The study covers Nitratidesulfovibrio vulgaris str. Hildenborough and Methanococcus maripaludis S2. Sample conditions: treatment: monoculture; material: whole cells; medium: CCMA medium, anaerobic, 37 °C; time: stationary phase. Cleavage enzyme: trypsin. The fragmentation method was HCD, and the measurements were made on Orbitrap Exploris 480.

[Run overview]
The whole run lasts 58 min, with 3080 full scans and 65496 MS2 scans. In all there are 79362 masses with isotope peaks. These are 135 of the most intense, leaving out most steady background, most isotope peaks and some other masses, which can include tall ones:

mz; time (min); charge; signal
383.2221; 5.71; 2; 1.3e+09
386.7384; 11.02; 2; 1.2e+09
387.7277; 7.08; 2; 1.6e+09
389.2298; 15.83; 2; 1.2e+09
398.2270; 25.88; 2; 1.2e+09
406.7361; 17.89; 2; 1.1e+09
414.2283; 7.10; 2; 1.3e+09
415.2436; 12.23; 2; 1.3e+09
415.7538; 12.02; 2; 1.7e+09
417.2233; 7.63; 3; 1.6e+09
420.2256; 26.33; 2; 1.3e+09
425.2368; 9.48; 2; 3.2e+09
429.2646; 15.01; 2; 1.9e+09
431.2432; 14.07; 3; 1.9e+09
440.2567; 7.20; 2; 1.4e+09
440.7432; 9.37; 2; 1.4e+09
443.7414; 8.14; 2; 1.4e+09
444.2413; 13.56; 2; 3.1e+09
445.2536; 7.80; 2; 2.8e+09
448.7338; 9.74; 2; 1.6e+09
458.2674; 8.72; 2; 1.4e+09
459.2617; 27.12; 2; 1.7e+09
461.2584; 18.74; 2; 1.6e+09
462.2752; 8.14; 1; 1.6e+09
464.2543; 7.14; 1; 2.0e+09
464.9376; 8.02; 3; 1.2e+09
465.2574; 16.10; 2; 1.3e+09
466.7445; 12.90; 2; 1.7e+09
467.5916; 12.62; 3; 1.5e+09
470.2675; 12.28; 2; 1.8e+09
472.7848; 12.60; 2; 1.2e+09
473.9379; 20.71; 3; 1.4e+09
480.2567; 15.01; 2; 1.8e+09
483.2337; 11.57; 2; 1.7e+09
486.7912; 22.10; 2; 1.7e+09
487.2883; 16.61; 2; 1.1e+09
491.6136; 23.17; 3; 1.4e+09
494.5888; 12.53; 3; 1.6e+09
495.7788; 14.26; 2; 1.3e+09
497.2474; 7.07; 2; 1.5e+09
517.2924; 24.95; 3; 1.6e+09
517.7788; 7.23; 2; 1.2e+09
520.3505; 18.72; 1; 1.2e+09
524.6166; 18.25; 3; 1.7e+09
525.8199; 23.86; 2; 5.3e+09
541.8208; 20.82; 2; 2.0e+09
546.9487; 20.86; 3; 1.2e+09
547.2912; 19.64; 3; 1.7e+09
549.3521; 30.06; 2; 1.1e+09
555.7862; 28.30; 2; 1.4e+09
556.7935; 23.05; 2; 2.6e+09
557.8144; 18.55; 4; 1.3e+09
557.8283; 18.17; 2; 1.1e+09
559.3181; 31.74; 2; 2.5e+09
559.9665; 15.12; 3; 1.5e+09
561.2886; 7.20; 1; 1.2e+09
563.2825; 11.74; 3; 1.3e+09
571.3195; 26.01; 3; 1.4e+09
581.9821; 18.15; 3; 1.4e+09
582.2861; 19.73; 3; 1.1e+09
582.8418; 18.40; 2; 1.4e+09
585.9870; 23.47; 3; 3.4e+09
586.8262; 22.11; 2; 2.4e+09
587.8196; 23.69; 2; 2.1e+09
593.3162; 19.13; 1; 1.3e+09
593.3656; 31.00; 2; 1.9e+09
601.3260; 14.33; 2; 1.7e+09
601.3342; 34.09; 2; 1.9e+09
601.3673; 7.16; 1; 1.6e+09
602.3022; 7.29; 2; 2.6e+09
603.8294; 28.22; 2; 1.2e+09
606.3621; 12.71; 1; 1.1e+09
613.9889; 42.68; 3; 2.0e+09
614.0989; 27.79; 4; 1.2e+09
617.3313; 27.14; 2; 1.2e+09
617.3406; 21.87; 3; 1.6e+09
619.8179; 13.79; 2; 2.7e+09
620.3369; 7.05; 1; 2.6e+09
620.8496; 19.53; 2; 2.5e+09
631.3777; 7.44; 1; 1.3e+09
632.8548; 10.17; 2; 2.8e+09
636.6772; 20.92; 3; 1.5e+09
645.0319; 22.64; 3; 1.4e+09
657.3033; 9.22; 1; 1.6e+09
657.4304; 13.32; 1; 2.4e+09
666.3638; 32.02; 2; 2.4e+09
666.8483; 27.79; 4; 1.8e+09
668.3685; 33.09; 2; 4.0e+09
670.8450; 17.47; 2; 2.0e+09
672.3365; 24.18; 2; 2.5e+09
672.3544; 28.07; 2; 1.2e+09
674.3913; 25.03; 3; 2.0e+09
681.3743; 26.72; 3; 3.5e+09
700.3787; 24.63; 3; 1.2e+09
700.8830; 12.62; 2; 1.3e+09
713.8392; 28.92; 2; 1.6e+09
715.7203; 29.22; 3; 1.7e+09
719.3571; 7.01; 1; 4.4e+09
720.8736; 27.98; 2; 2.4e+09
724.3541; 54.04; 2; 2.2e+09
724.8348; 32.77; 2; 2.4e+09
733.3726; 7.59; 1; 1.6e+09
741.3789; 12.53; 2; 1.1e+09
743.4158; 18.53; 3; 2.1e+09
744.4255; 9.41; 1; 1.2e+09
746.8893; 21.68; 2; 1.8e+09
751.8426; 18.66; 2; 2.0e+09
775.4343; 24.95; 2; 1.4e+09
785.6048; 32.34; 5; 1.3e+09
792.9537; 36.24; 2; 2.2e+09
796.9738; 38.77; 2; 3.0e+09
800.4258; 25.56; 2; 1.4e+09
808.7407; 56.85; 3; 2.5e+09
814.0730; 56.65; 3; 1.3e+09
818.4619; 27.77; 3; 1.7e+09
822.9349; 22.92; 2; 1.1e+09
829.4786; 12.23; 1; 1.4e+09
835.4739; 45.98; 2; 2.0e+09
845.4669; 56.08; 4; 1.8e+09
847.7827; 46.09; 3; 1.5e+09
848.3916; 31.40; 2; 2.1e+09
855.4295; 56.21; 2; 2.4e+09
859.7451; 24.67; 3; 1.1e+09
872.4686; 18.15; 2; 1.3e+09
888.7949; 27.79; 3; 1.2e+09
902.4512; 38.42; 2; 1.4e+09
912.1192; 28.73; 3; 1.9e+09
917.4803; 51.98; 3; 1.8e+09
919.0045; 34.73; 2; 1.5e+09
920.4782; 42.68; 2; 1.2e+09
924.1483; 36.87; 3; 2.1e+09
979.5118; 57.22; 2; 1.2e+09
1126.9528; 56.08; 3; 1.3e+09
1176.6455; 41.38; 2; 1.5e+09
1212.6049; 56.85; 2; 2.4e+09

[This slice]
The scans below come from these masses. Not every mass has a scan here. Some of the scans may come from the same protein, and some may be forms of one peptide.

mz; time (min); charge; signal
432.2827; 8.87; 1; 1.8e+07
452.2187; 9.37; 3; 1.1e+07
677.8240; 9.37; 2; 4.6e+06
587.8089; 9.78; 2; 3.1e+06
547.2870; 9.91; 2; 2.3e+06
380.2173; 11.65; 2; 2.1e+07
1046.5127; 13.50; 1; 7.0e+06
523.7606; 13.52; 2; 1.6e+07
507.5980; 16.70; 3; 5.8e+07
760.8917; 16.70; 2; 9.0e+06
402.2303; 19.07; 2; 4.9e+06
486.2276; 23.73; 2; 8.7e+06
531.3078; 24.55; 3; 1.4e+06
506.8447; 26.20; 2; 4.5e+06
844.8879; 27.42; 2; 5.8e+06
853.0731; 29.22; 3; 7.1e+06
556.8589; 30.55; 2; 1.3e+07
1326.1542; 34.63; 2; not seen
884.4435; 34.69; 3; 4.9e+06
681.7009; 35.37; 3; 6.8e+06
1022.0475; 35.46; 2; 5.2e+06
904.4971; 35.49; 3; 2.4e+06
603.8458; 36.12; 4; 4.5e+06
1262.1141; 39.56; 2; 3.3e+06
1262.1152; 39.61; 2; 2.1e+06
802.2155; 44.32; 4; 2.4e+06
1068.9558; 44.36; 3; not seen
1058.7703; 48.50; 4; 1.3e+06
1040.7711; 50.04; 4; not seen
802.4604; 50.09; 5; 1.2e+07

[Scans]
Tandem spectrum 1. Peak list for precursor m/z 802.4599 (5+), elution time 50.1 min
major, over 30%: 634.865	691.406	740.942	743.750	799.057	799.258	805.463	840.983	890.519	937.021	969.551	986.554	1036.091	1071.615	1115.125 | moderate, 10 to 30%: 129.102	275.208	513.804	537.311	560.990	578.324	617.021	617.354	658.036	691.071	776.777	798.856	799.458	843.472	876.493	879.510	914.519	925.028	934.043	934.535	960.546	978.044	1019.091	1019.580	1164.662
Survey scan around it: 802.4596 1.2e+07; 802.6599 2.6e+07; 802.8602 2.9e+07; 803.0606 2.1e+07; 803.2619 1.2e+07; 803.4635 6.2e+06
Peptide call: not identified

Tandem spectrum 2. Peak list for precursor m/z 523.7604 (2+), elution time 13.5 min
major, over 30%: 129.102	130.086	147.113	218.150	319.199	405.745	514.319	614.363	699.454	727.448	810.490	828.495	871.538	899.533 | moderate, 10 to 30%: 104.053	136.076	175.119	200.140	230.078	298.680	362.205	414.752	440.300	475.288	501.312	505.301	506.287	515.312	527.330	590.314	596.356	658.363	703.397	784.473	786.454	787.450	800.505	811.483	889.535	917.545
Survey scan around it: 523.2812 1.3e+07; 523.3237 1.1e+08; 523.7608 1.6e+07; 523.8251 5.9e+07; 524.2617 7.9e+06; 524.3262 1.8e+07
Peptide call: DNNLDISQK
Estimated confidence: confident, 99%
Alternatives: -
Peak labels: 129.10 [y(1)-H2O+] | 130.09 [y(1)-NH3+] | 147.11 [y(1)+] | 230.08 [b(2)+] | 362.21 [y(3)+] | 475.29 [y(4)+] | 590.31 [y(5)+] | 703.40 [y(6)+]
Probable co-eluting peptide: RAVISSLTAK, charge 2, m/z 523.32; its peaks: 218.15 [y(2)+] | 319.20 [y(3)+] | 440.30 [b(4)+] | 527.33 [b(5)+] | 614.36 [b(6)+] | 727.45 [b(7)+] | 828.50 [b(8)+] | 889.54 [y(9)+] | 899.53 [b(9)+]

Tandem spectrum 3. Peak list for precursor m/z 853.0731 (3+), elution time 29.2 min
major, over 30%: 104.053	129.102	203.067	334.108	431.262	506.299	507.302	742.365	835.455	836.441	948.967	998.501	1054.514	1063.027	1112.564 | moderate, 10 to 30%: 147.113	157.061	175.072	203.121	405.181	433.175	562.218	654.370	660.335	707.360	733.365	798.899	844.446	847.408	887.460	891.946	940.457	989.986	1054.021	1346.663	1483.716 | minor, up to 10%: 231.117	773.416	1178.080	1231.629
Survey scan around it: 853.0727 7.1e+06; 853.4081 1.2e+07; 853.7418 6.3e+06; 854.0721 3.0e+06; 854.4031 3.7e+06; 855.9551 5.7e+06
Peptide call: SDMVEVNWIHDESKNLNDGNIK
Estimated confidence: confident, 99%
Alternatives: -
Peak labels: 104.05 [Imm-M] | 129.10 [y(1)-H2O+] | 147.11 [y(1)+] | 175.07 [a(2)+] | 203.07 [b(2)+] | 203.12 [int MV-CO] | 231.12 [int MV] | 334.11 [b(3)+] | 405.18 [a(4)+] | 431.26 [y(4)+] | 433.18 [b(4)+] | 562.22 [b(5)+] | 660.34 [y(6)+] | 733.37 [y(13)-H2O++] | 742.37 [y(13)++] | 773.42 [y(7)+] | 798.90 [y(14)++] | 847.41 [precursor-NH3+++] | 887.46 [y(8)+] | 891.95 [y(15)++] | 940.46 [y(16)-NH3++] | 948.97 [y(16)++] | 989.99 [y(17)-NH3++] | 998.50 [y(17)++] | 1054.02 [y(18)-H2O++] | 1054.51 [y(18)-NH3++] | 1063.03 [y(18)++] | 1112.56 [y(19)++] | 1178.08 [y(20)++] | 1231.63 [y(11)+] | 1346.66 [y(12)+] | 1483.72 [y(13)+]

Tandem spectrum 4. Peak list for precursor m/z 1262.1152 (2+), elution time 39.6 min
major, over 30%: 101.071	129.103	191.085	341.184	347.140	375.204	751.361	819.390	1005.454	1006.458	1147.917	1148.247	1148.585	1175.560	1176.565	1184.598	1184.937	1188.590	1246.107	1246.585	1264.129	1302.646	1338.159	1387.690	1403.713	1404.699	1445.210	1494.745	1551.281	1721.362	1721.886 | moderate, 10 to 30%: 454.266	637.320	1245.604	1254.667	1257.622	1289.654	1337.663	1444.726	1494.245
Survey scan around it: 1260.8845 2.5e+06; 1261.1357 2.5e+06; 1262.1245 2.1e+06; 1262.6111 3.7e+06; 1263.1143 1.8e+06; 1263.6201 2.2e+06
Peptide call: IFNMATENSINLGIGEPDFDTPK
Estimated confidence: possible, 60%
Alternatives: -
Peak labels: 129.10 [y(1)-H2O+] | 375.20 [b(3)+] | 819.39 [y(7)+] | 1005.45 [y(9)+] | 1175.56 [y(11)+] | 1176.57 [y(11)+ 13C] | 1387.69 [b(13)-H2O+]
Probable co-eluting peptide: SMQPGSVIVDVAIDQGGSIETIDRITTHDNPTYEK, charge 3, m/z 1262.96; its peaks: 347.14 [b(3)+] | 637.32 [y(5)+] | 751.36 [y(6)+] | 1184.60 [b(12)+]

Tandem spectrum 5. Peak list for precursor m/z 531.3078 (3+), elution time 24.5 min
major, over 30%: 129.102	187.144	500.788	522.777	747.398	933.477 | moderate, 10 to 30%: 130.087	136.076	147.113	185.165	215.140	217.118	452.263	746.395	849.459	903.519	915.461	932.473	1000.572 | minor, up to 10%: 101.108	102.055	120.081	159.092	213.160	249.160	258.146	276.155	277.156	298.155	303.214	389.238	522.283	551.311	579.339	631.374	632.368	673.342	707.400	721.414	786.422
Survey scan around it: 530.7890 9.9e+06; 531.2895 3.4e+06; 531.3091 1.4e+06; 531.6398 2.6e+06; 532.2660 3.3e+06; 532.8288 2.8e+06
Peptide call: TIIYTPPVQGIHPR
Estimated confidence: probable, 90%
Alternatives: -
Peak labels: 136.08 [Imm-Y] | 187.14 [a(2)+] | 215.14 [b(2)+] | 452.26 [y(8)++] | 500.79 [y(9)++] | 551.31 [y(10)++] | 579.34 [y(5)+] | 707.40 [y(6)+] | 903.52 [y(8)+] | 1000.57 [y(9)+]

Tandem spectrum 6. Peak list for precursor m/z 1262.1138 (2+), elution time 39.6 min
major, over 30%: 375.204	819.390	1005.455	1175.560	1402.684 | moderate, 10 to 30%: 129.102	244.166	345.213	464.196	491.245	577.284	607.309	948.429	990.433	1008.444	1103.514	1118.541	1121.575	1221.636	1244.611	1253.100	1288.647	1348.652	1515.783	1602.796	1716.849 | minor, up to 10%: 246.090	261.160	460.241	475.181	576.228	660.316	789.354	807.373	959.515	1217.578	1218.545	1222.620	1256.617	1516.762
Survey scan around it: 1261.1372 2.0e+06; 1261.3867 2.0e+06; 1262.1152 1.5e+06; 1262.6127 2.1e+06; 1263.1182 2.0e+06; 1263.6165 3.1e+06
Peptide call: IFNMATENSINLGIGEPDFDTPK
Estimated confidence: confident, 99%
Alternatives: -
Peak labels: 129.10 [y(1)-H2O+] | 244.17 [y(2)+] | 246.09 [int NM] | 261.16 [b(2)+] | 345.21 [y(3)+] | 375.20 [b(3)+] | 460.24 [y(4)+] | 464.20 [int FNMA] | 475.18 [int PDFD] | 576.23 [int PDFDT] | 577.28 [b(5)+] | 607.31 [y(5)+] | 660.32 [b(6)-H2O+] | 789.35 [b(7)-H2O+] | 807.37 [b(7)+] | 819.39 [y(7)+] | 948.43 [y(8)+] | 990.43 [b(9)-H2O+] | 1005.46 [y(9)+] | 1008.44 [b(9)+] | 1103.51 [b(10)-H2O+] | 1118.54 [y(10)+] | 1175.56 [y(11)+] | 1217.58 [b(11)-H2O+] | 1218.55 [b(11)-NH3+] | 1253.10 [precursor-H2O++] | 1288.65 [y(12)+] | 1348.65 [b(12)+] | 1402.68 [y(13)+] | 1515.78 [y(14)+] | 1602.80 [y(15)+] | 1716.85 [y(16)+]

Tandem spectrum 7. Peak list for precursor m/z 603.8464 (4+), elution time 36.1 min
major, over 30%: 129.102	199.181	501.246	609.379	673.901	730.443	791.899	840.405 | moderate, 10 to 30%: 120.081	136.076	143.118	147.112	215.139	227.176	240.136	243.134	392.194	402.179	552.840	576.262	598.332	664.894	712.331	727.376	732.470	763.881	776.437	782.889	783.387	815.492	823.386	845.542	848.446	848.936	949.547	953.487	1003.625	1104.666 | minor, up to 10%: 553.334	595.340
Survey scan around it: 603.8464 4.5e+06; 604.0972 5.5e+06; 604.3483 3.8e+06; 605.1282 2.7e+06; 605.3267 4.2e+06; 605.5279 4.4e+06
Peptide call: THYVPNAGILELTSAISEKLKK
Estimated confidence: confident, 99%
Alternatives: -
Peak labels: 129.10 [y(1)-H2O+] | 136.08 [Imm-Y] | 147.11 [y(1)+] | 199.18 [int IL-CO] | 215.14 [int LT] | 227.18 [int IL] | 243.13 [int LE] | 392.19 [b(7)++] | 402.18 [b(3)+] | 501.25 [b(4)+] | 552.84 [y(10)++] | 609.38 [y(11)++] | 664.89 [y(12)-H2O++] | 673.90 [y(12)++] | 712.33 [b(6)+] | 730.44 [y(13)++] | 732.47 [y(6)+] | 783.39 [b(7)+] | 815.49 [y(15)++] | 823.39 [b(8)-NH3+] | 840.41 [b(8)+] | 845.54 [y(7)+] | 953.49 [b(9)+] | 1003.63 [y(9)+] | 1104.67 [y(10)+]

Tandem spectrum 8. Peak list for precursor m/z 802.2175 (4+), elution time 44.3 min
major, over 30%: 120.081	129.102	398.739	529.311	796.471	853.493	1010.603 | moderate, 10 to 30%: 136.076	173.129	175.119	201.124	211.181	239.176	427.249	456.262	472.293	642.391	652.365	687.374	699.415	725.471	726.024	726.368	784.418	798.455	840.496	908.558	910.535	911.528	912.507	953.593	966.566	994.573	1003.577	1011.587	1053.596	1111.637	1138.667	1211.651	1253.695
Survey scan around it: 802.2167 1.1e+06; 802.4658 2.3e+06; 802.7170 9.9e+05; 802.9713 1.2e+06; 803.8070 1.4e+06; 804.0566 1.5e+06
Peptide call: LLKEALNEVPLEKIDLVSFSLGPGLGPSLR selected as M+1
Estimated confidence: likely, 65%
Alternatives: LLKEALN[+0.9840]EVPLEKIDLVSFSLGPGLGPSLR, unlikely, 25%
Peak labels (first sequence): 120.08 [Imm-F] | 173.13 [int SL-CO] | 175.12 [y(1)+] | 201.12 [int SL] | 398.74 [y(8)++] | 427.25 [y(9)++] | 456.26 [b(8)++] | 472.29 [y(4)+] | 529.31 [y(5)+] | 642.39 [y(6)+] | 699.42 [y(7)+] | 796.47 [y(8)+] | 853.49 [y(9)+] | 911.53 [b(8)+] | 966.57 [y(10)+] | 994.57 [b(18)-NH3++] | 1010.60 [b(9)+] | 1053.60 [y(11)+] | 1111.64 [b(20)-NH3++] | 1138.67 [y(22)-H2O++] | 1253.70 [b(23)++]

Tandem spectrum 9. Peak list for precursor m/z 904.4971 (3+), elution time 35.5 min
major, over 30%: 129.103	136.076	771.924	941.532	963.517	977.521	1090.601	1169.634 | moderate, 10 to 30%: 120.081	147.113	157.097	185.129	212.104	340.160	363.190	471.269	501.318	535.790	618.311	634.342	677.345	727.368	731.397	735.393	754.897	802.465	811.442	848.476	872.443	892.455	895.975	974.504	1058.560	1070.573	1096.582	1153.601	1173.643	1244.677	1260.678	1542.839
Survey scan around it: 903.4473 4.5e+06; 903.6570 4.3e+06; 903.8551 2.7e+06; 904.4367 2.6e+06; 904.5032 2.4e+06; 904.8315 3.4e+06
Peptide call: LALDAGKTHYVPNAGILELTSAISEK
Estimated confidence: probable, 90%
Alternatives: -
Peak labels: 129.10 [y(1)-H2O+] | 136.08 [Imm-Y] | 147.11 [y(1)+] | 185.13 [b(2)+] | 212.10 [int PN] | 340.16 [int PNAG] | 363.19 [y(3)+] | 535.79 [b(10)++] | 634.34 [y(6)+] | 735.39 [y(7)+] | 754.90 [b(15)++] | 771.92 [y(15)++] | 811.44 [b(16)++] | 848.48 [y(8)+] | 977.52 [y(9)+] | 1070.57 [b(10)+] | 1090.60 [y(10)+] | 1169.63 [b(11)+] | 1542.84 [y(15)+]

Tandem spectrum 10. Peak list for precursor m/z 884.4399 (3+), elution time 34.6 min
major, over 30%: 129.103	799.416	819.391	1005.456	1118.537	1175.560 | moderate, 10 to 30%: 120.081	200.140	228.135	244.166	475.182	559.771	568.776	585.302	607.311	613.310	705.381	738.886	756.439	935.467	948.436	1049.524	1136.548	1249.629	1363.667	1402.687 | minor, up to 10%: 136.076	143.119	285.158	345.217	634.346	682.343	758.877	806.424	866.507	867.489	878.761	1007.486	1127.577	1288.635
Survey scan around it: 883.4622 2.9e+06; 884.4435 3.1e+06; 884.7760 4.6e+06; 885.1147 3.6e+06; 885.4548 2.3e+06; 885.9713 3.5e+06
Relative to scan 6, this peptide measures about 128.08 Da heavier. The peaks in common include scan 6's y(5)+, y(7)+, y(8)+, y(9)+, y(10)+, y(11)+, y(12)+ and y(13)+. Shifted by that mass: that scan's b(5)+ to 705.38 (b(6)+ here), b(7)+ to 935.47 (b(8)+ here), b(9)+ to 1136.55 (b(10)+ here).
Peptide call: KIFNMATENSINLGIGEPDFDTPK
Estimated confidence: confident, 99%
Alternatives: -
Peak labels: 120.08 [Imm-F] | 129.10 [y(1)-H2O+] | 200.14 [int IN-CO] | 228.14 [int IN] | 244.17 [y(2)+] | 285.16 [int NLG] | 345.22 [y(3)+] | 475.18 [int PDFD] | 559.77 [y(10)++] | 568.78 [b(10)++] | 607.31 [y(5)+] | 634.35 [b(5)+] | 682.34 [b(12)++] | 705.38 [b(6)+] | 738.89 [b(13)++] | 758.88 [b(14)-NH3++] | 806.42 [b(7)+] | 819.39 [y(7)+] | 878.76 [precursor-NH3+++] | 935.47 [b(8)+] | 948.44 [y(8)+] | 1005.46 [y(9)+] | 1049.52 [b(9)+] | 1118.54 [y(10)+] | 1136.55 [b(10)+] | 1175.56 [y(11)+] | 1249.63 [b(11)+] | 1288.64 [y(12)+] | 1363.67 [b(12)+] | 1402.69 [y(13)+]

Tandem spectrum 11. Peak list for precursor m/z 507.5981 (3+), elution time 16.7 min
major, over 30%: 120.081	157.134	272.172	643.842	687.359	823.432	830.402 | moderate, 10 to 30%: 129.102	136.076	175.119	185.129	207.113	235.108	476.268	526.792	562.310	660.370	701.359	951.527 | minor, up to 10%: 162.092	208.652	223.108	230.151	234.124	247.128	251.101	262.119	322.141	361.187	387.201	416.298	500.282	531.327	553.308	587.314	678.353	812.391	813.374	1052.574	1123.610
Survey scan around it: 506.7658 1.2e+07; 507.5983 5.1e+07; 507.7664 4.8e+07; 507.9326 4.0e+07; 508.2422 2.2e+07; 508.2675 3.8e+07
Peptide call: FSYATKYEDIKR
Estimated confidence: confident, 99%
Alternatives: -
Peak labels: 120.08 [Imm-F] | 136.08 [Imm-Y] | 175.12 [y(1)+] | 207.11 [a(2)+] | 208.65 [y(3)++] | 223.11 [int SY-CO] | 230.15 [int TK] | 235.11 [b(2)+] | 251.10 [int SY] | 322.14 [int SYA] | 416.30 [y(3)+] | 476.27 [y(7)++] | 526.79 [y(8)++] | 531.33 [y(4)+] | 553.31 [y(9)-H2O++] | 562.31 [y(9)++] | 643.84 [y(10)++] | 660.37 [y(5)+] | 678.35 [y(11)-H2O++] | 687.36 [y(11)++] | 823.43 [y(6)+] | 951.53 [y(7)+] | 1052.57 [y(8)+] | 1123.61 [y(9)+]
Probable co-eluting peptide: ALENSLDPR, charge 2, m/z 507.77; its peaks: 185.13 [b(2)+] | 272.17 [y(2)+] | 387.20 [y(3)+] | 500.28 [y(4)+] | 587.31 [y(5)+] | 701.36 [y(6)+] | 830.40 [y(7)+]

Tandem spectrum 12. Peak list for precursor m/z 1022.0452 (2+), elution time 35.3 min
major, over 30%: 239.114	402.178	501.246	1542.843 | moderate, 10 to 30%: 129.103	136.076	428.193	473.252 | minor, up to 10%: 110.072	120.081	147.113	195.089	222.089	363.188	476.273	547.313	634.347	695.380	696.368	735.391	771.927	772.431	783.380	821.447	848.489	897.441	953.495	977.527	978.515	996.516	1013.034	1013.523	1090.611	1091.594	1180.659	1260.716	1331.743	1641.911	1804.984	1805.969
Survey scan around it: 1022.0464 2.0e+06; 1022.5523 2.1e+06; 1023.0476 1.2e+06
Relative to scan 7, this peptide measures about 369.28 Da lighter. Shared peaks include scan 7's b(3)+, b(4)+, b(7)+, b(9)+ and y(1)+. Shifted by that mass: scan 7's y(6)+ to 363.19 (y(3)+ here), y(7)+ to 476.27 (y(4)+ here), y(9)+ to 634.35 (y(6)+ here), y(10)+ to 735.39 (y(7)+ here).
Peptide call: THYVPNAGILELTSAISEK
Estimated confidence: confident, 99%
Alternatives: -
Peak labels: 110.07 [Imm-H] | 129.10 [y(1)-H2O+] | 136.08 [Imm-Y] | 147.11 [y(1)+] | 239.11 [b(2)+] | 363.19 [y(3)+] | 402.18 [b(3)+] | 473.25 [a(4)+] | 476.27 [y(4)+] | 501.25 [b(4)+] | 547.31 [y(5)+] | 634.35 [y(6)+] | 696.37 [b(13)-H2O++] | 735.39 [y(7)+] | 771.93 [y(15)++] | 772.43 [y(15)++ 13C] | 783.38 [b(7)+] | 821.45 [y(16)++] | 848.49 [y(8)+] | 953.50 [b(9)+] | 977.53 [y(9)+] | 1013.03 [precursor-H2O++] | 1013.52 [precursor-NH3++] | 1090.61 [y(10)+] | 1260.72 [y(12)+] | 1331.74 [y(13)+] | 1542.84 [y(15)+] | 1641.91 [y(16)+] | 1804.98 [y(17)+]

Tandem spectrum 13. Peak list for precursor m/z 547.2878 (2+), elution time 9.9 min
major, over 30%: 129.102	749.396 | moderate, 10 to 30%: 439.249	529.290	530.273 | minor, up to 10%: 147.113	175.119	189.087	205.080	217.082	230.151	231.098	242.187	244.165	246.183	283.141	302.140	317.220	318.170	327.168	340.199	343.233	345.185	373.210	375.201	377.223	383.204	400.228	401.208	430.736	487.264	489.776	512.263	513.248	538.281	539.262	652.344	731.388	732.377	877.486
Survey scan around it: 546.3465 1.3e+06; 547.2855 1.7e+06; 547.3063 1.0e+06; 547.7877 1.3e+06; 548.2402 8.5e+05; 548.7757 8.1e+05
Peptide call: DTKPISNYR
Estimated confidence: confident, 99%
Alternatives: -
Peak labels: 175.12 [y(1)+] | 189.09 [a(2)+] | 217.08 [b(2)+] | 230.15 [int TK] | 327.17 [b(3)-H2O+] | 375.20 [y(6)++] | 430.74 [y(7)-NH3++] | 439.25 [y(7)++] | 489.78 [y(8)++] | 538.28 [precursor-H2O++] | 539.26 [y(4)+] | 652.34 [y(5)+] | 731.39 [y(6)-H2O+] | 732.38 [y(6)-NH3+] | 749.40 [y(6)+] | 877.49 [y(7)+]

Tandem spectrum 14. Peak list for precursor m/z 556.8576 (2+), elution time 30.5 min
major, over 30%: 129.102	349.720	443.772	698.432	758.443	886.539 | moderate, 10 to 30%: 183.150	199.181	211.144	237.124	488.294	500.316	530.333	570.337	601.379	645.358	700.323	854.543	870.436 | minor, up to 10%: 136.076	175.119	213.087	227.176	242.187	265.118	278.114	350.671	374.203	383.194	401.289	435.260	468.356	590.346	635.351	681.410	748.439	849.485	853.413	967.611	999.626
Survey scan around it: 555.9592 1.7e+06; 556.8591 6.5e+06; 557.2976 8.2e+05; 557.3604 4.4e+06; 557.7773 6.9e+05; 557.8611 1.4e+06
Peptide call: ILKLDELIR
Estimated confidence: confident, 99%
Alternatives: -
Peak labels: 175.12 [y(1)+] | 199.18 [a(2)+] | 227.18 [b(2)+] | 242.19 [int LK] | 401.29 [y(3)+] | 435.26 [y(7)-NH3++] | 443.77 [y(7)++] | 468.36 [b(4)+] | 500.32 [y(8)++] | 530.33 [y(4)+] | 645.36 [y(5)+] | 758.44 [y(6)+] | 886.54 [y(7)+] | 999.63 [y(8)+]

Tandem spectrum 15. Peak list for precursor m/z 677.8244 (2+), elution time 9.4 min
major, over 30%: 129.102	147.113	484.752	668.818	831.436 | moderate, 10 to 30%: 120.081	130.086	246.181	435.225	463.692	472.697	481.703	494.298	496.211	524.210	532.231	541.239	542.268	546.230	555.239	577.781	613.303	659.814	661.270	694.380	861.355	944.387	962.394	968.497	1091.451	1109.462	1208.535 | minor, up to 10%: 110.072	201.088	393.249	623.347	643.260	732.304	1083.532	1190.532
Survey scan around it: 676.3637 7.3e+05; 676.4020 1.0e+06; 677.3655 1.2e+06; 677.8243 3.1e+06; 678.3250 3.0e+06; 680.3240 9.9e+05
Peptide call: EAADHHAETFVK
Estimated confidence: confident, 99%
Alternatives: -
Peak labels: 110.07 [Imm-H] | 120.08 [Imm-F] | 129.10 [y(1)-H2O+] | 130.09 [y(1)-NH3+] | 147.11 [y(1)+] | 201.09 [b(2)+] | 246.18 [y(2)+] | 393.25 [y(3)+] | 472.70 [b(9)-H2O++] | 481.70 [b(9)++] | 484.75 [y(8)++] | 494.30 [y(4)+] | 524.21 [b(5)+] | 542.27 [y(9)++] | 546.23 [b(10)-H2O++] | 555.24 [b(10)++] | 577.78 [y(10)++] | 613.30 [y(11)++] | 623.35 [y(5)+] | 643.26 [b(6)-H2O+] | 661.27 [b(6)+] | 668.82 [precursor-H2O++] | 694.38 [y(6)+] | 732.30 [b(7)+] | 831.44 [y(7)+] | 861.36 [b(8)+] | 944.39 [b(9)-H2O+] | 962.39 [b(9)+] | 968.50 [y(8)+] | 1083.53 [y(9)+] | 1091.45 [b(10)-H2O+] | 1109.46 [b(10)+] | 1190.53 [b(11)-H2O+] | 1208.54 [b(11)+]

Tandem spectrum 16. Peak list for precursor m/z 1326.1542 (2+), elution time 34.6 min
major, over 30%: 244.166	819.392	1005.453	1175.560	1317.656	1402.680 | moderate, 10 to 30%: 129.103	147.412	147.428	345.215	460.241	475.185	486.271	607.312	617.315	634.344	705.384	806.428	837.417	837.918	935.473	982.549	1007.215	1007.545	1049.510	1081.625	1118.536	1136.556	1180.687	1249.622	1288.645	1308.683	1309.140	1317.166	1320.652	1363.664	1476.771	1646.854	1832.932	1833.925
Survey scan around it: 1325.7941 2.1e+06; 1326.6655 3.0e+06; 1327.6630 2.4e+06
Same neutral mass as scan 10, in a different charge state and at about the same time. Shared peaks include that scan's y(3)+, y(5)+, y(7)+, y(9)+, y(10)+, y(11)+, y(12)+ and y(13)+.
Peptide call: KIFNMATENSINLGIGEPDFDTPK
Estimated confidence: confident, 99%
Alternatives: -
Peak labels: 129.10 [y(1)-H2O+] | 244.17 [y(2)+] | 345.22 [y(3)+] | 460.24 [y(4)+] | 475.19 [int PDFD] | 486.27 [b(4)-NH3+] | 607.31 [y(5)+] | 617.32 [b(5)-NH3+] | 634.34 [b(5)+] | 705.38 [b(6)+] | 806.43 [b(7)+] | 819.39 [y(7)+] | 935.47 [b(8)+] | 1005.45 [y(9)+] | 1049.51 [b(9)+] | 1118.54 [y(10)+] | 1136.56 [b(10)+] | 1175.56 [y(11)+] | 1249.62 [b(11)+] | 1288.65 [y(12)+] | 1317.17 [precursor-H2O++] | 1317.66 [precursor-NH3++] | 1363.66 [b(12)+] | 1402.68 [y(13)+] | 1476.77 [b(13)+] | 1646.85 [b(15)+] | 1832.93 [b(17)+] | 1833.93 [b(17)+ 13C]

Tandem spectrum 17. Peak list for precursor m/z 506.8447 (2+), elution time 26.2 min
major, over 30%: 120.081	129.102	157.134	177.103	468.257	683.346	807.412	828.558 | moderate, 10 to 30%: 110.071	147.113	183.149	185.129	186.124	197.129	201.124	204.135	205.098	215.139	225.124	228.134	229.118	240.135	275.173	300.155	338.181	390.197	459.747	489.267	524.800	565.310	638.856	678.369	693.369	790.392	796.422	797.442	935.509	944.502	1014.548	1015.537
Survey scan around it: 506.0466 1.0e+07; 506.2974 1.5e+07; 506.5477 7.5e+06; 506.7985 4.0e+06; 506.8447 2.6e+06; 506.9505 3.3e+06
Peptide call: AIDLIVLKK
Estimated confidence: probable, 90%
Alternatives: -
Peak labels: 129.10 [y(1)-H2O+] | 147.11 [y(1)+] | 157.13 [a(2)+] | 185.13 [b(2)+] | 300.16 [b(3)+] | 828.56 [y(7)+]

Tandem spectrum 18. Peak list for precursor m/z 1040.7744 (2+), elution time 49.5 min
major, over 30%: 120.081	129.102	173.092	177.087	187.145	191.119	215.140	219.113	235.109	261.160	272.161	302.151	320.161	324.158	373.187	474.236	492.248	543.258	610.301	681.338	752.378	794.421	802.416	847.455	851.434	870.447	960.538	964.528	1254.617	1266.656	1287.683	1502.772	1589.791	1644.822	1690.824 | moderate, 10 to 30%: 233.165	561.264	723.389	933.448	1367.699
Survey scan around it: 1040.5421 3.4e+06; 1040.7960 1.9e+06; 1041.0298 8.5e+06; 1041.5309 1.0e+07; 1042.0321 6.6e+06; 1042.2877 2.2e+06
Peptide call: unknown

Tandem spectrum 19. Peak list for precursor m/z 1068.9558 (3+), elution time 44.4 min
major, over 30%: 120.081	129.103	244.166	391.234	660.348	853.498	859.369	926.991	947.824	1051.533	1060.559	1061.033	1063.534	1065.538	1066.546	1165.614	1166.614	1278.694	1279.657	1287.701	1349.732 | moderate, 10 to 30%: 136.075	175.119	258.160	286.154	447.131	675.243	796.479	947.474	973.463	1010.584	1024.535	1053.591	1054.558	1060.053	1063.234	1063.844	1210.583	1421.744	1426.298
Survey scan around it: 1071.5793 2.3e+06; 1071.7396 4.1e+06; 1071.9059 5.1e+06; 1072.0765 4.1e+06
Peptide call: LLKEALNEVPLEKIDLVSFSLGPGLGPSLR
Estimated confidence: possible, 60%
Alternatives: -
Peak labels: 120.08 [Imm-F] | 175.12 [y(1)+] | 796.48 [y(8)+] | 853.50 [y(9)+] | 1010.58 [b(9)+] | 1053.59 [y(11)+] | 1287.70 [y(13)+]

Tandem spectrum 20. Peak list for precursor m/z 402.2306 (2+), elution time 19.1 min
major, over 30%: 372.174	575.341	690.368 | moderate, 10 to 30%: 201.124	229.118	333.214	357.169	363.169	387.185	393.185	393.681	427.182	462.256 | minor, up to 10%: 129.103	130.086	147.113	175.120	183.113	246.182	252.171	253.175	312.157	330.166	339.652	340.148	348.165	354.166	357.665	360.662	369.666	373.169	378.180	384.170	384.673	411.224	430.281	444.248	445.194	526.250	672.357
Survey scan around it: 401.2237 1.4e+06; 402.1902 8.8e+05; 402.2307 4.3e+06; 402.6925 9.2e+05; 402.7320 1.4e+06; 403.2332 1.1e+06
Peptide call: IDLESVK
Estimated confidence: confident, 98%
Alternatives: -
Peak labels: 129.10 [y(1)-H2O+] | 130.09 [y(1)-NH3+] | 147.11 [y(1)+] | 201.12 [a(2)+] | 229.12 [b(2)+] | 246.18 [y(2)+] | 312.16 [int LES-H2O] | 330.17 [int LES] | 333.21 [y(3)+] | 444.25 [y(4)-H2O+] | 445.19 [int DLES] | 462.26 [y(4)+] | 575.34 [y(5)+] | 672.36 [y(6)-H2O+] | 690.37 [y(6)+]

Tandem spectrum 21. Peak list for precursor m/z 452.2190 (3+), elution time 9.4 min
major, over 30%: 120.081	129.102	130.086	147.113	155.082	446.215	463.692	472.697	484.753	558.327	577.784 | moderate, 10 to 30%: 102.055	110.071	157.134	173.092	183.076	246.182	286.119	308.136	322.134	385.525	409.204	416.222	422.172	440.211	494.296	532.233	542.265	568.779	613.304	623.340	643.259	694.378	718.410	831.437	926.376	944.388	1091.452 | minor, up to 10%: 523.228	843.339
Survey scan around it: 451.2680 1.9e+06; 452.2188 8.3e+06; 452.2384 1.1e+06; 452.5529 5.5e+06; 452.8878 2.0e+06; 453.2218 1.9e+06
The same neutral mass as scan 15, at another charge and at about the same time. The peaks in common include that scan's y(4)+, y(5)+, y(6)+, y(7)+, y(8)++, y(9)++, y(10)++ and y(11)++.
Peptide call: EAADHHAETFVK
Estimated confidence: confident, 99%
Alternatives: -
Peak labels: 102.06 [a(1)+] | 110.07 [Imm-H] | 120.08 [Imm-F] | 129.10 [y(1)-H2O+] | 130.09 [y(1)-NH3+] | 147.11 [y(1)+] | 173.09 [a(2)+] | 183.08 [b(2)-H2O+] | 246.18 [y(2)+] | 322.13 [b(6)-H2O++] | 385.53 [y(10)+++] | 409.20 [y(11)+++] | 416.22 [y(7)++] | 422.17 [b(8)-H2O++] | 446.22 [precursor-H2O+++] | 472.70 [b(9)-H2O++] | 484.75 [y(8)++] | 494.30 [y(4)+] | 542.27 [y(9)++] | 568.78 [y(10)-H2O++] | 577.78 [y(10)++] | 613.30 [y(11)++] | 623.34 [y(5)+] | 643.26 [b(6)-H2O+] | 694.38 [y(6)+] | 831.44 [y(7)+] | 843.34 [b(8)-H2O+] | 944.39 [b(9)-H2O+] | 1091.45 [b(10)-H2O+]

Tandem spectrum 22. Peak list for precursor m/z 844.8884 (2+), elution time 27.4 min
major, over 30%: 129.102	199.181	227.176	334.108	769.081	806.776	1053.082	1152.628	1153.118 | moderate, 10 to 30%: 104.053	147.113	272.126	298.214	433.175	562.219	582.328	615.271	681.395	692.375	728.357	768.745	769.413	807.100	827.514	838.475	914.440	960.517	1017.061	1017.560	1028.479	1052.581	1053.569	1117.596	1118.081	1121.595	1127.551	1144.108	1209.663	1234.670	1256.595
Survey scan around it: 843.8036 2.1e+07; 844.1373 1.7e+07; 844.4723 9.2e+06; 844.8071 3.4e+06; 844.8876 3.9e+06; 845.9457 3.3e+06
Against scan 3, the neutral mass is about 868.44 Da lighter. The peaks in common include scan 3's b(3)+, b(4)+, b(5)+ and y(1)+. Shifted by that mass: scan 3's y(13)+ to 615.27 (y(5)+ here).
Peptide call: SDMVEVNWIHDESK
Estimated confidence: confident, 99%
Alternatives: -
Peak labels: 104.05 [Imm-M] | 129.10 [y(1)-H2O+] | 147.11 [y(1)+] | 334.11 [b(3)+] | 433.18 [b(4)+] | 562.22 [b(5)+] | 615.27 [y(5)+] | 728.36 [y(6)+] | 914.44 [y(7)+] | 1028.48 [y(8)+] | 1127.55 [y(9)+] | 1256.60 [y(10)+]

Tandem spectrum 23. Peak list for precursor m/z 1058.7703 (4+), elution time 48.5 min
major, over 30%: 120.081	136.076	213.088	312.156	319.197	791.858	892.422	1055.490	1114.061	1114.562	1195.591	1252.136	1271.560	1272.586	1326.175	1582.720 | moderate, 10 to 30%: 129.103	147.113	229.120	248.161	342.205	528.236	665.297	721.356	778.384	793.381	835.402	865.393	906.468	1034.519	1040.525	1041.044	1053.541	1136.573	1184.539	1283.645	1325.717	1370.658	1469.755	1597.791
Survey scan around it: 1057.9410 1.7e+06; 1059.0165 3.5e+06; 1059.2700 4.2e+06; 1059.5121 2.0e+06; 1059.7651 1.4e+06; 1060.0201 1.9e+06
Peptide call: DLIYSGMKDIFSVQKPEGAFYIFPDVSEYGNGMDVATK
Estimated confidence: confident, 99%
Alternatives: -
Peak labels: 120.08 [Imm-F] | 129.10 [y(1)-H2O+] | 136.08 [Imm-Y] | 147.11 [y(1)+] | 213.09 [int PD] | 229.12 [b(2)+] | 248.16 [y(2)+] | 312.16 [int PDV] | 319.20 [y(3)+] | 342.21 [b(3)+] | 528.24 [y(10)++] | 665.30 [int PEGAFY] | 721.36 [y(7)+] | 791.86 [y(15)++] | 835.40 [y(8)+] | 865.39 [y(16)++] | 892.42 [y(9)+] | 1040.53 [b(19)++] | 1055.49 [y(10)+] | 1114.06 [b(20)++] | 1114.56 [b(20)++ 13C] | 1136.57 [b(10)+] | 1184.54 [y(11)+] | 1195.59 [b(21)++] | 1252.14 [b(22)++] | 1271.56 [y(12)+] | 1283.65 [b(11)+] | 1370.66 [b(12)+] | 1469.76 [b(13)+] | 1582.72 [y(15)+] | 1597.79 [b(14)+]

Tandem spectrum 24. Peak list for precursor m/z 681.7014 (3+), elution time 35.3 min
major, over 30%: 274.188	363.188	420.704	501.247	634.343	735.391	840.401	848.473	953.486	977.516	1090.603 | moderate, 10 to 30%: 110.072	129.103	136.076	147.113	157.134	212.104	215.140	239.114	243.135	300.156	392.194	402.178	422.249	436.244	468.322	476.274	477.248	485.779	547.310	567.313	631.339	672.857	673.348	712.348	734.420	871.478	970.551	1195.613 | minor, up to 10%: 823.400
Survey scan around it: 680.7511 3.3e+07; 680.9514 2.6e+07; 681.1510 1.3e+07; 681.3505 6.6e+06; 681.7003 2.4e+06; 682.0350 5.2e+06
The same neutral mass as scan 12, at another charge and at about the same time. Shared peaks include that scan's y(3)+, y(4)+, y(5)+, y(6)+, y(7)+, y(8)+, y(9)+ and y(10)+.
Peptide call: THYVPNAGILELTSAISEK
Estimated confidence: confident, 99%
Alternatives: -
Peak labels: 110.07 [Imm-H] | 129.10 [y(1)-H2O+] | 136.08 [Imm-Y] | 147.11 [y(1)+] | 212.10 [int PN] | 215.14 [int LT] | 239.11 [b(2)+] | 243.14 [int LE] | 363.19 [y(3)+] | 392.19 [b(7)++] | 402.18 [b(3)+] | 420.70 [b(8)++] | 476.27 [y(4)+] | 477.25 [b(9)++] | 501.25 [b(4)+] | 547.31 [y(5)+] | 634.34 [y(6)+] | 712.35 [b(6)+] | 735.39 [y(7)+] | 840.40 [b(8)+] | 848.47 [y(8)+] | 953.49 [b(9)+] | 977.52 [y(9)+] | 1090.60 [y(10)+] | 1195.61 [b(11)+]

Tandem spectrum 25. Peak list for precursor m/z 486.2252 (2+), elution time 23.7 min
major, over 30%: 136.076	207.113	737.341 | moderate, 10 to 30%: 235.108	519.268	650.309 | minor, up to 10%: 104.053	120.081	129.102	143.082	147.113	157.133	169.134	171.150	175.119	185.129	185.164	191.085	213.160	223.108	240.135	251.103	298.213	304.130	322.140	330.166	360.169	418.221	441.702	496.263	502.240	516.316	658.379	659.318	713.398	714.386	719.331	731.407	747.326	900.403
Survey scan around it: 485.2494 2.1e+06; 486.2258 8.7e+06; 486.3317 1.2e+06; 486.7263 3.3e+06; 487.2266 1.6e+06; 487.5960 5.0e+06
Peptide call: AYSMTGWR
Estimated confidence: confident, 99%
Alternatives: -
Peak labels: 104.05 [Imm-M] | 136.08 [Imm-Y] | 175.12 [y(1)+] | 207.11 [a(2)+] | 223.11 [int YS-CO] | 235.11 [b(2)+] | 251.10 [int YS] | 304.13 [b(3)-H2O+] | 322.14 [b(3)+] | 360.17 [y(6)-H2O++] | 418.22 [y(3)+] | 441.70 [y(7)-H2O++] | 502.24 [y(4)-NH3+] | 519.27 [y(4)+] | 650.31 [y(5)+] | 719.33 [y(6)-H2O+] | 737.34 [y(6)+] | 900.40 [y(7)+]

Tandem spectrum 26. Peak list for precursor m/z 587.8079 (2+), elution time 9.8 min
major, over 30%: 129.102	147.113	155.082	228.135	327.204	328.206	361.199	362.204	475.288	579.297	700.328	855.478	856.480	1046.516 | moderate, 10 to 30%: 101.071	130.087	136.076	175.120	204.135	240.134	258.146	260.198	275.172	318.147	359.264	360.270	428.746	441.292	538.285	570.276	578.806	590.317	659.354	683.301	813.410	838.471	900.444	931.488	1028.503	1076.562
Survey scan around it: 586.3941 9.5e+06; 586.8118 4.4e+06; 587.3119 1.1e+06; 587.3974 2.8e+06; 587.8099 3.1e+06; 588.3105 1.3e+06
Against scan 2, this peptide measures about 128.10 Da heavier. Shared peaks include that scan's y(1)+, y(3)+, y(4)+ and y(5)+.
Peptide call: KDNNLDISQK
Estimated confidence: confident, 99%
Alternatives: -
Peak labels: 101.07 [Imm-Q] | 129.10 [y(1)-H2O+] | 130.09 [y(1)-NH3+] | 147.11 [y(1)+] | 258.15 [y(2)-NH3+] | 275.17 [y(2)+] | 362.20 [y(3)+] | 475.29 [y(4)+] | 578.81 [precursor-H2O++] | 579.30 [precursor-NH3++] | 590.32 [y(5)+] | 683.30 [b(6)-NH3+] | 700.33 [b(6)+] | 813.41 [b(7)+] | 900.44 [b(8)+] | 931.49 [y(8)+] | 1028.50 [b(9)+] | 1046.52 [y(9)+]

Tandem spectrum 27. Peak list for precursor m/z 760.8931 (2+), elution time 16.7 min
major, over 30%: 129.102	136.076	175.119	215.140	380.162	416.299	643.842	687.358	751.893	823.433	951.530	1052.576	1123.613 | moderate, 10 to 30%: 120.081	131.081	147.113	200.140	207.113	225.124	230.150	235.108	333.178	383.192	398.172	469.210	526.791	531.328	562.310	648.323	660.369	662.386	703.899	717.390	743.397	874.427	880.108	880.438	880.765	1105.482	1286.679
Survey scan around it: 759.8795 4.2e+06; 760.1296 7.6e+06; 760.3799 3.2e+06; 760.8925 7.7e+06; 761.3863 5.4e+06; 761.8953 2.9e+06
Same neutral mass as scan 11, in a different charge state and at about the same time. Shared peaks include scan 11's y(6)+, y(7)+, y(8)+, y(8)++, y(9)+, y(9)++, y(10)++ and y(11)++.
Peptide call: FSYATKYEDIKR
Estimated confidence: confident, 99%
Alternatives: -
Peak labels: 120.08 [Imm-F] | 136.08 [Imm-Y] | 175.12 [y(1)+] | 207.11 [a(2)+] | 230.15 [int TK] | 235.11 [b(2)+] | 380.16 [b(3)-H2O+] | 398.17 [b(3)+] | 416.30 [y(3)+] | 469.21 [b(4)+] | 526.79 [y(8)++] | 531.33 [y(4)+] | 562.31 [y(9)++] | 643.84 [y(10)++] | 660.37 [y(5)+] | 687.36 [y(11)++] | 751.89 [precursor-H2O++] | 823.43 [y(6)+] | 951.53 [y(7)+] | 1052.58 [y(8)+] | 1105.48 [b(9)+] | 1123.61 [y(9)+] | 1286.68 [y(10)+]

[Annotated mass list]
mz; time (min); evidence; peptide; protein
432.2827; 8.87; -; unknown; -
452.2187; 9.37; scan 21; EAADHHAETFVK; MMP0415 (or a close relative)
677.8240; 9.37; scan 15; EAADHHAETFVK; MMP0415 (or a close relative)
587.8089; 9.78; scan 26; KDNNLDISQK; Aminotransferase (Q6LYB9)
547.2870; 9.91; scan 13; DTKPISNYR; MMP0415 (or a close relative)
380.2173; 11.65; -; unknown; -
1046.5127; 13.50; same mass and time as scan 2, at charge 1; DNNLDISQK; Aminotransferase (Q6LYB9)
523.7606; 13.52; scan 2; DNNLDISQK; Aminotransferase (Q6LYB9)
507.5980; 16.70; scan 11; FSYATKYEDIKR; Aminotransferase (Q6LYB9)
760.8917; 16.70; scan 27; FSYATKYEDIKR; Aminotransferase (Q6LYB9)
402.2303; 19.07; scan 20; IDLESVK; Aminotransferase (Q6LYB9)
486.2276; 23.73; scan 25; AYSMTGWR; Aminotransferase (Q6LYB9)
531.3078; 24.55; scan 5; TIIYTPPVQGIHPR; MMP0415 (or a close relative)
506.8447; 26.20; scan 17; AIDLIVLKK; MMP0415 (or a close relative)
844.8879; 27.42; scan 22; SDMVEVNWIHDESK; MMP0415
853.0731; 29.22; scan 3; SDMVEVNWIHDESKNLNDGNIK; MMP0415
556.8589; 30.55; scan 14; ILKLDELIR; MMP0415
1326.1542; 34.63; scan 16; KIFNMATENSINLGIGEPDFDTPK; Aminotransferase (Q6LYB9)
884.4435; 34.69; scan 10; KIFNMATENSINLGIGEPDFDTPK; Aminotransferase (Q6LYB9)
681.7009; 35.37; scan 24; THYVPNAGILELTSAISEK; Aminotransferase (Q6LYB9)
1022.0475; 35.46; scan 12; THYVPNAGILELTSAISEK; Aminotransferase (Q6LYB9)
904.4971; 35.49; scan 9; LALDAGKTHYVPNAGILELTSAISEK; Aminotransferase (Q6LYB9)
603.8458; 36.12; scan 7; THYVPNAGILELTSAISEKLKK; Aminotransferase (Q6LYB9)
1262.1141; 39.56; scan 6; IFNMATENSINLGIGEPDFDTPK; Aminotransferase (Q6LYB9)
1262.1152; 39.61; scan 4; IFNMATENSINLGIGEPDFDTPK (uncertain); Aminotransferase (Q6LYB9), if the peptide is right
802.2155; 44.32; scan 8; LLKEALNEVPLEKIDLVSFSLGPGLGPSLR selected as M+1 (uncertain); MMP0415
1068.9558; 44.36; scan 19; LLKEALNEVPLEKIDLVSFSLGPGLGPSLR (uncertain); MMP0415, if the peptide is right
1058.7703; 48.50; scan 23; DLIYSGMKDIFSVQKPEGAFYIFPDVSEYGNGMDVATK; Aminotransferase (Q6LYB9)
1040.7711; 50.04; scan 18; unknown; -
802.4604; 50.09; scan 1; unknown; -

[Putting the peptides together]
- Scans 2, 6, 7, 9, 10, 11, 12, 16, 20, 23, 24, 25, 26 and 27: 11 peptides of Aminotransferase (MMP1072, Q6LYB9). These scans cover residues 16-39, 47-84, 142-148, 224-231, 293-330 and 354-365 of its 375 residues. Scan 4 may belong here too.
- Scans 3, 5, 8, 13, 14, 15, 17, 21 and 22: 8 peptides of Probable bifunctional tRNA threonylcarbamoyladenosine biosynthesis protein (MMP0415, Q6M056). These scans cover residues 36-91, 314-344, 383-391 and 496-504 of its 548 residues. 4 of the peptides could also come from a close relative. Scan 19 may belong here too.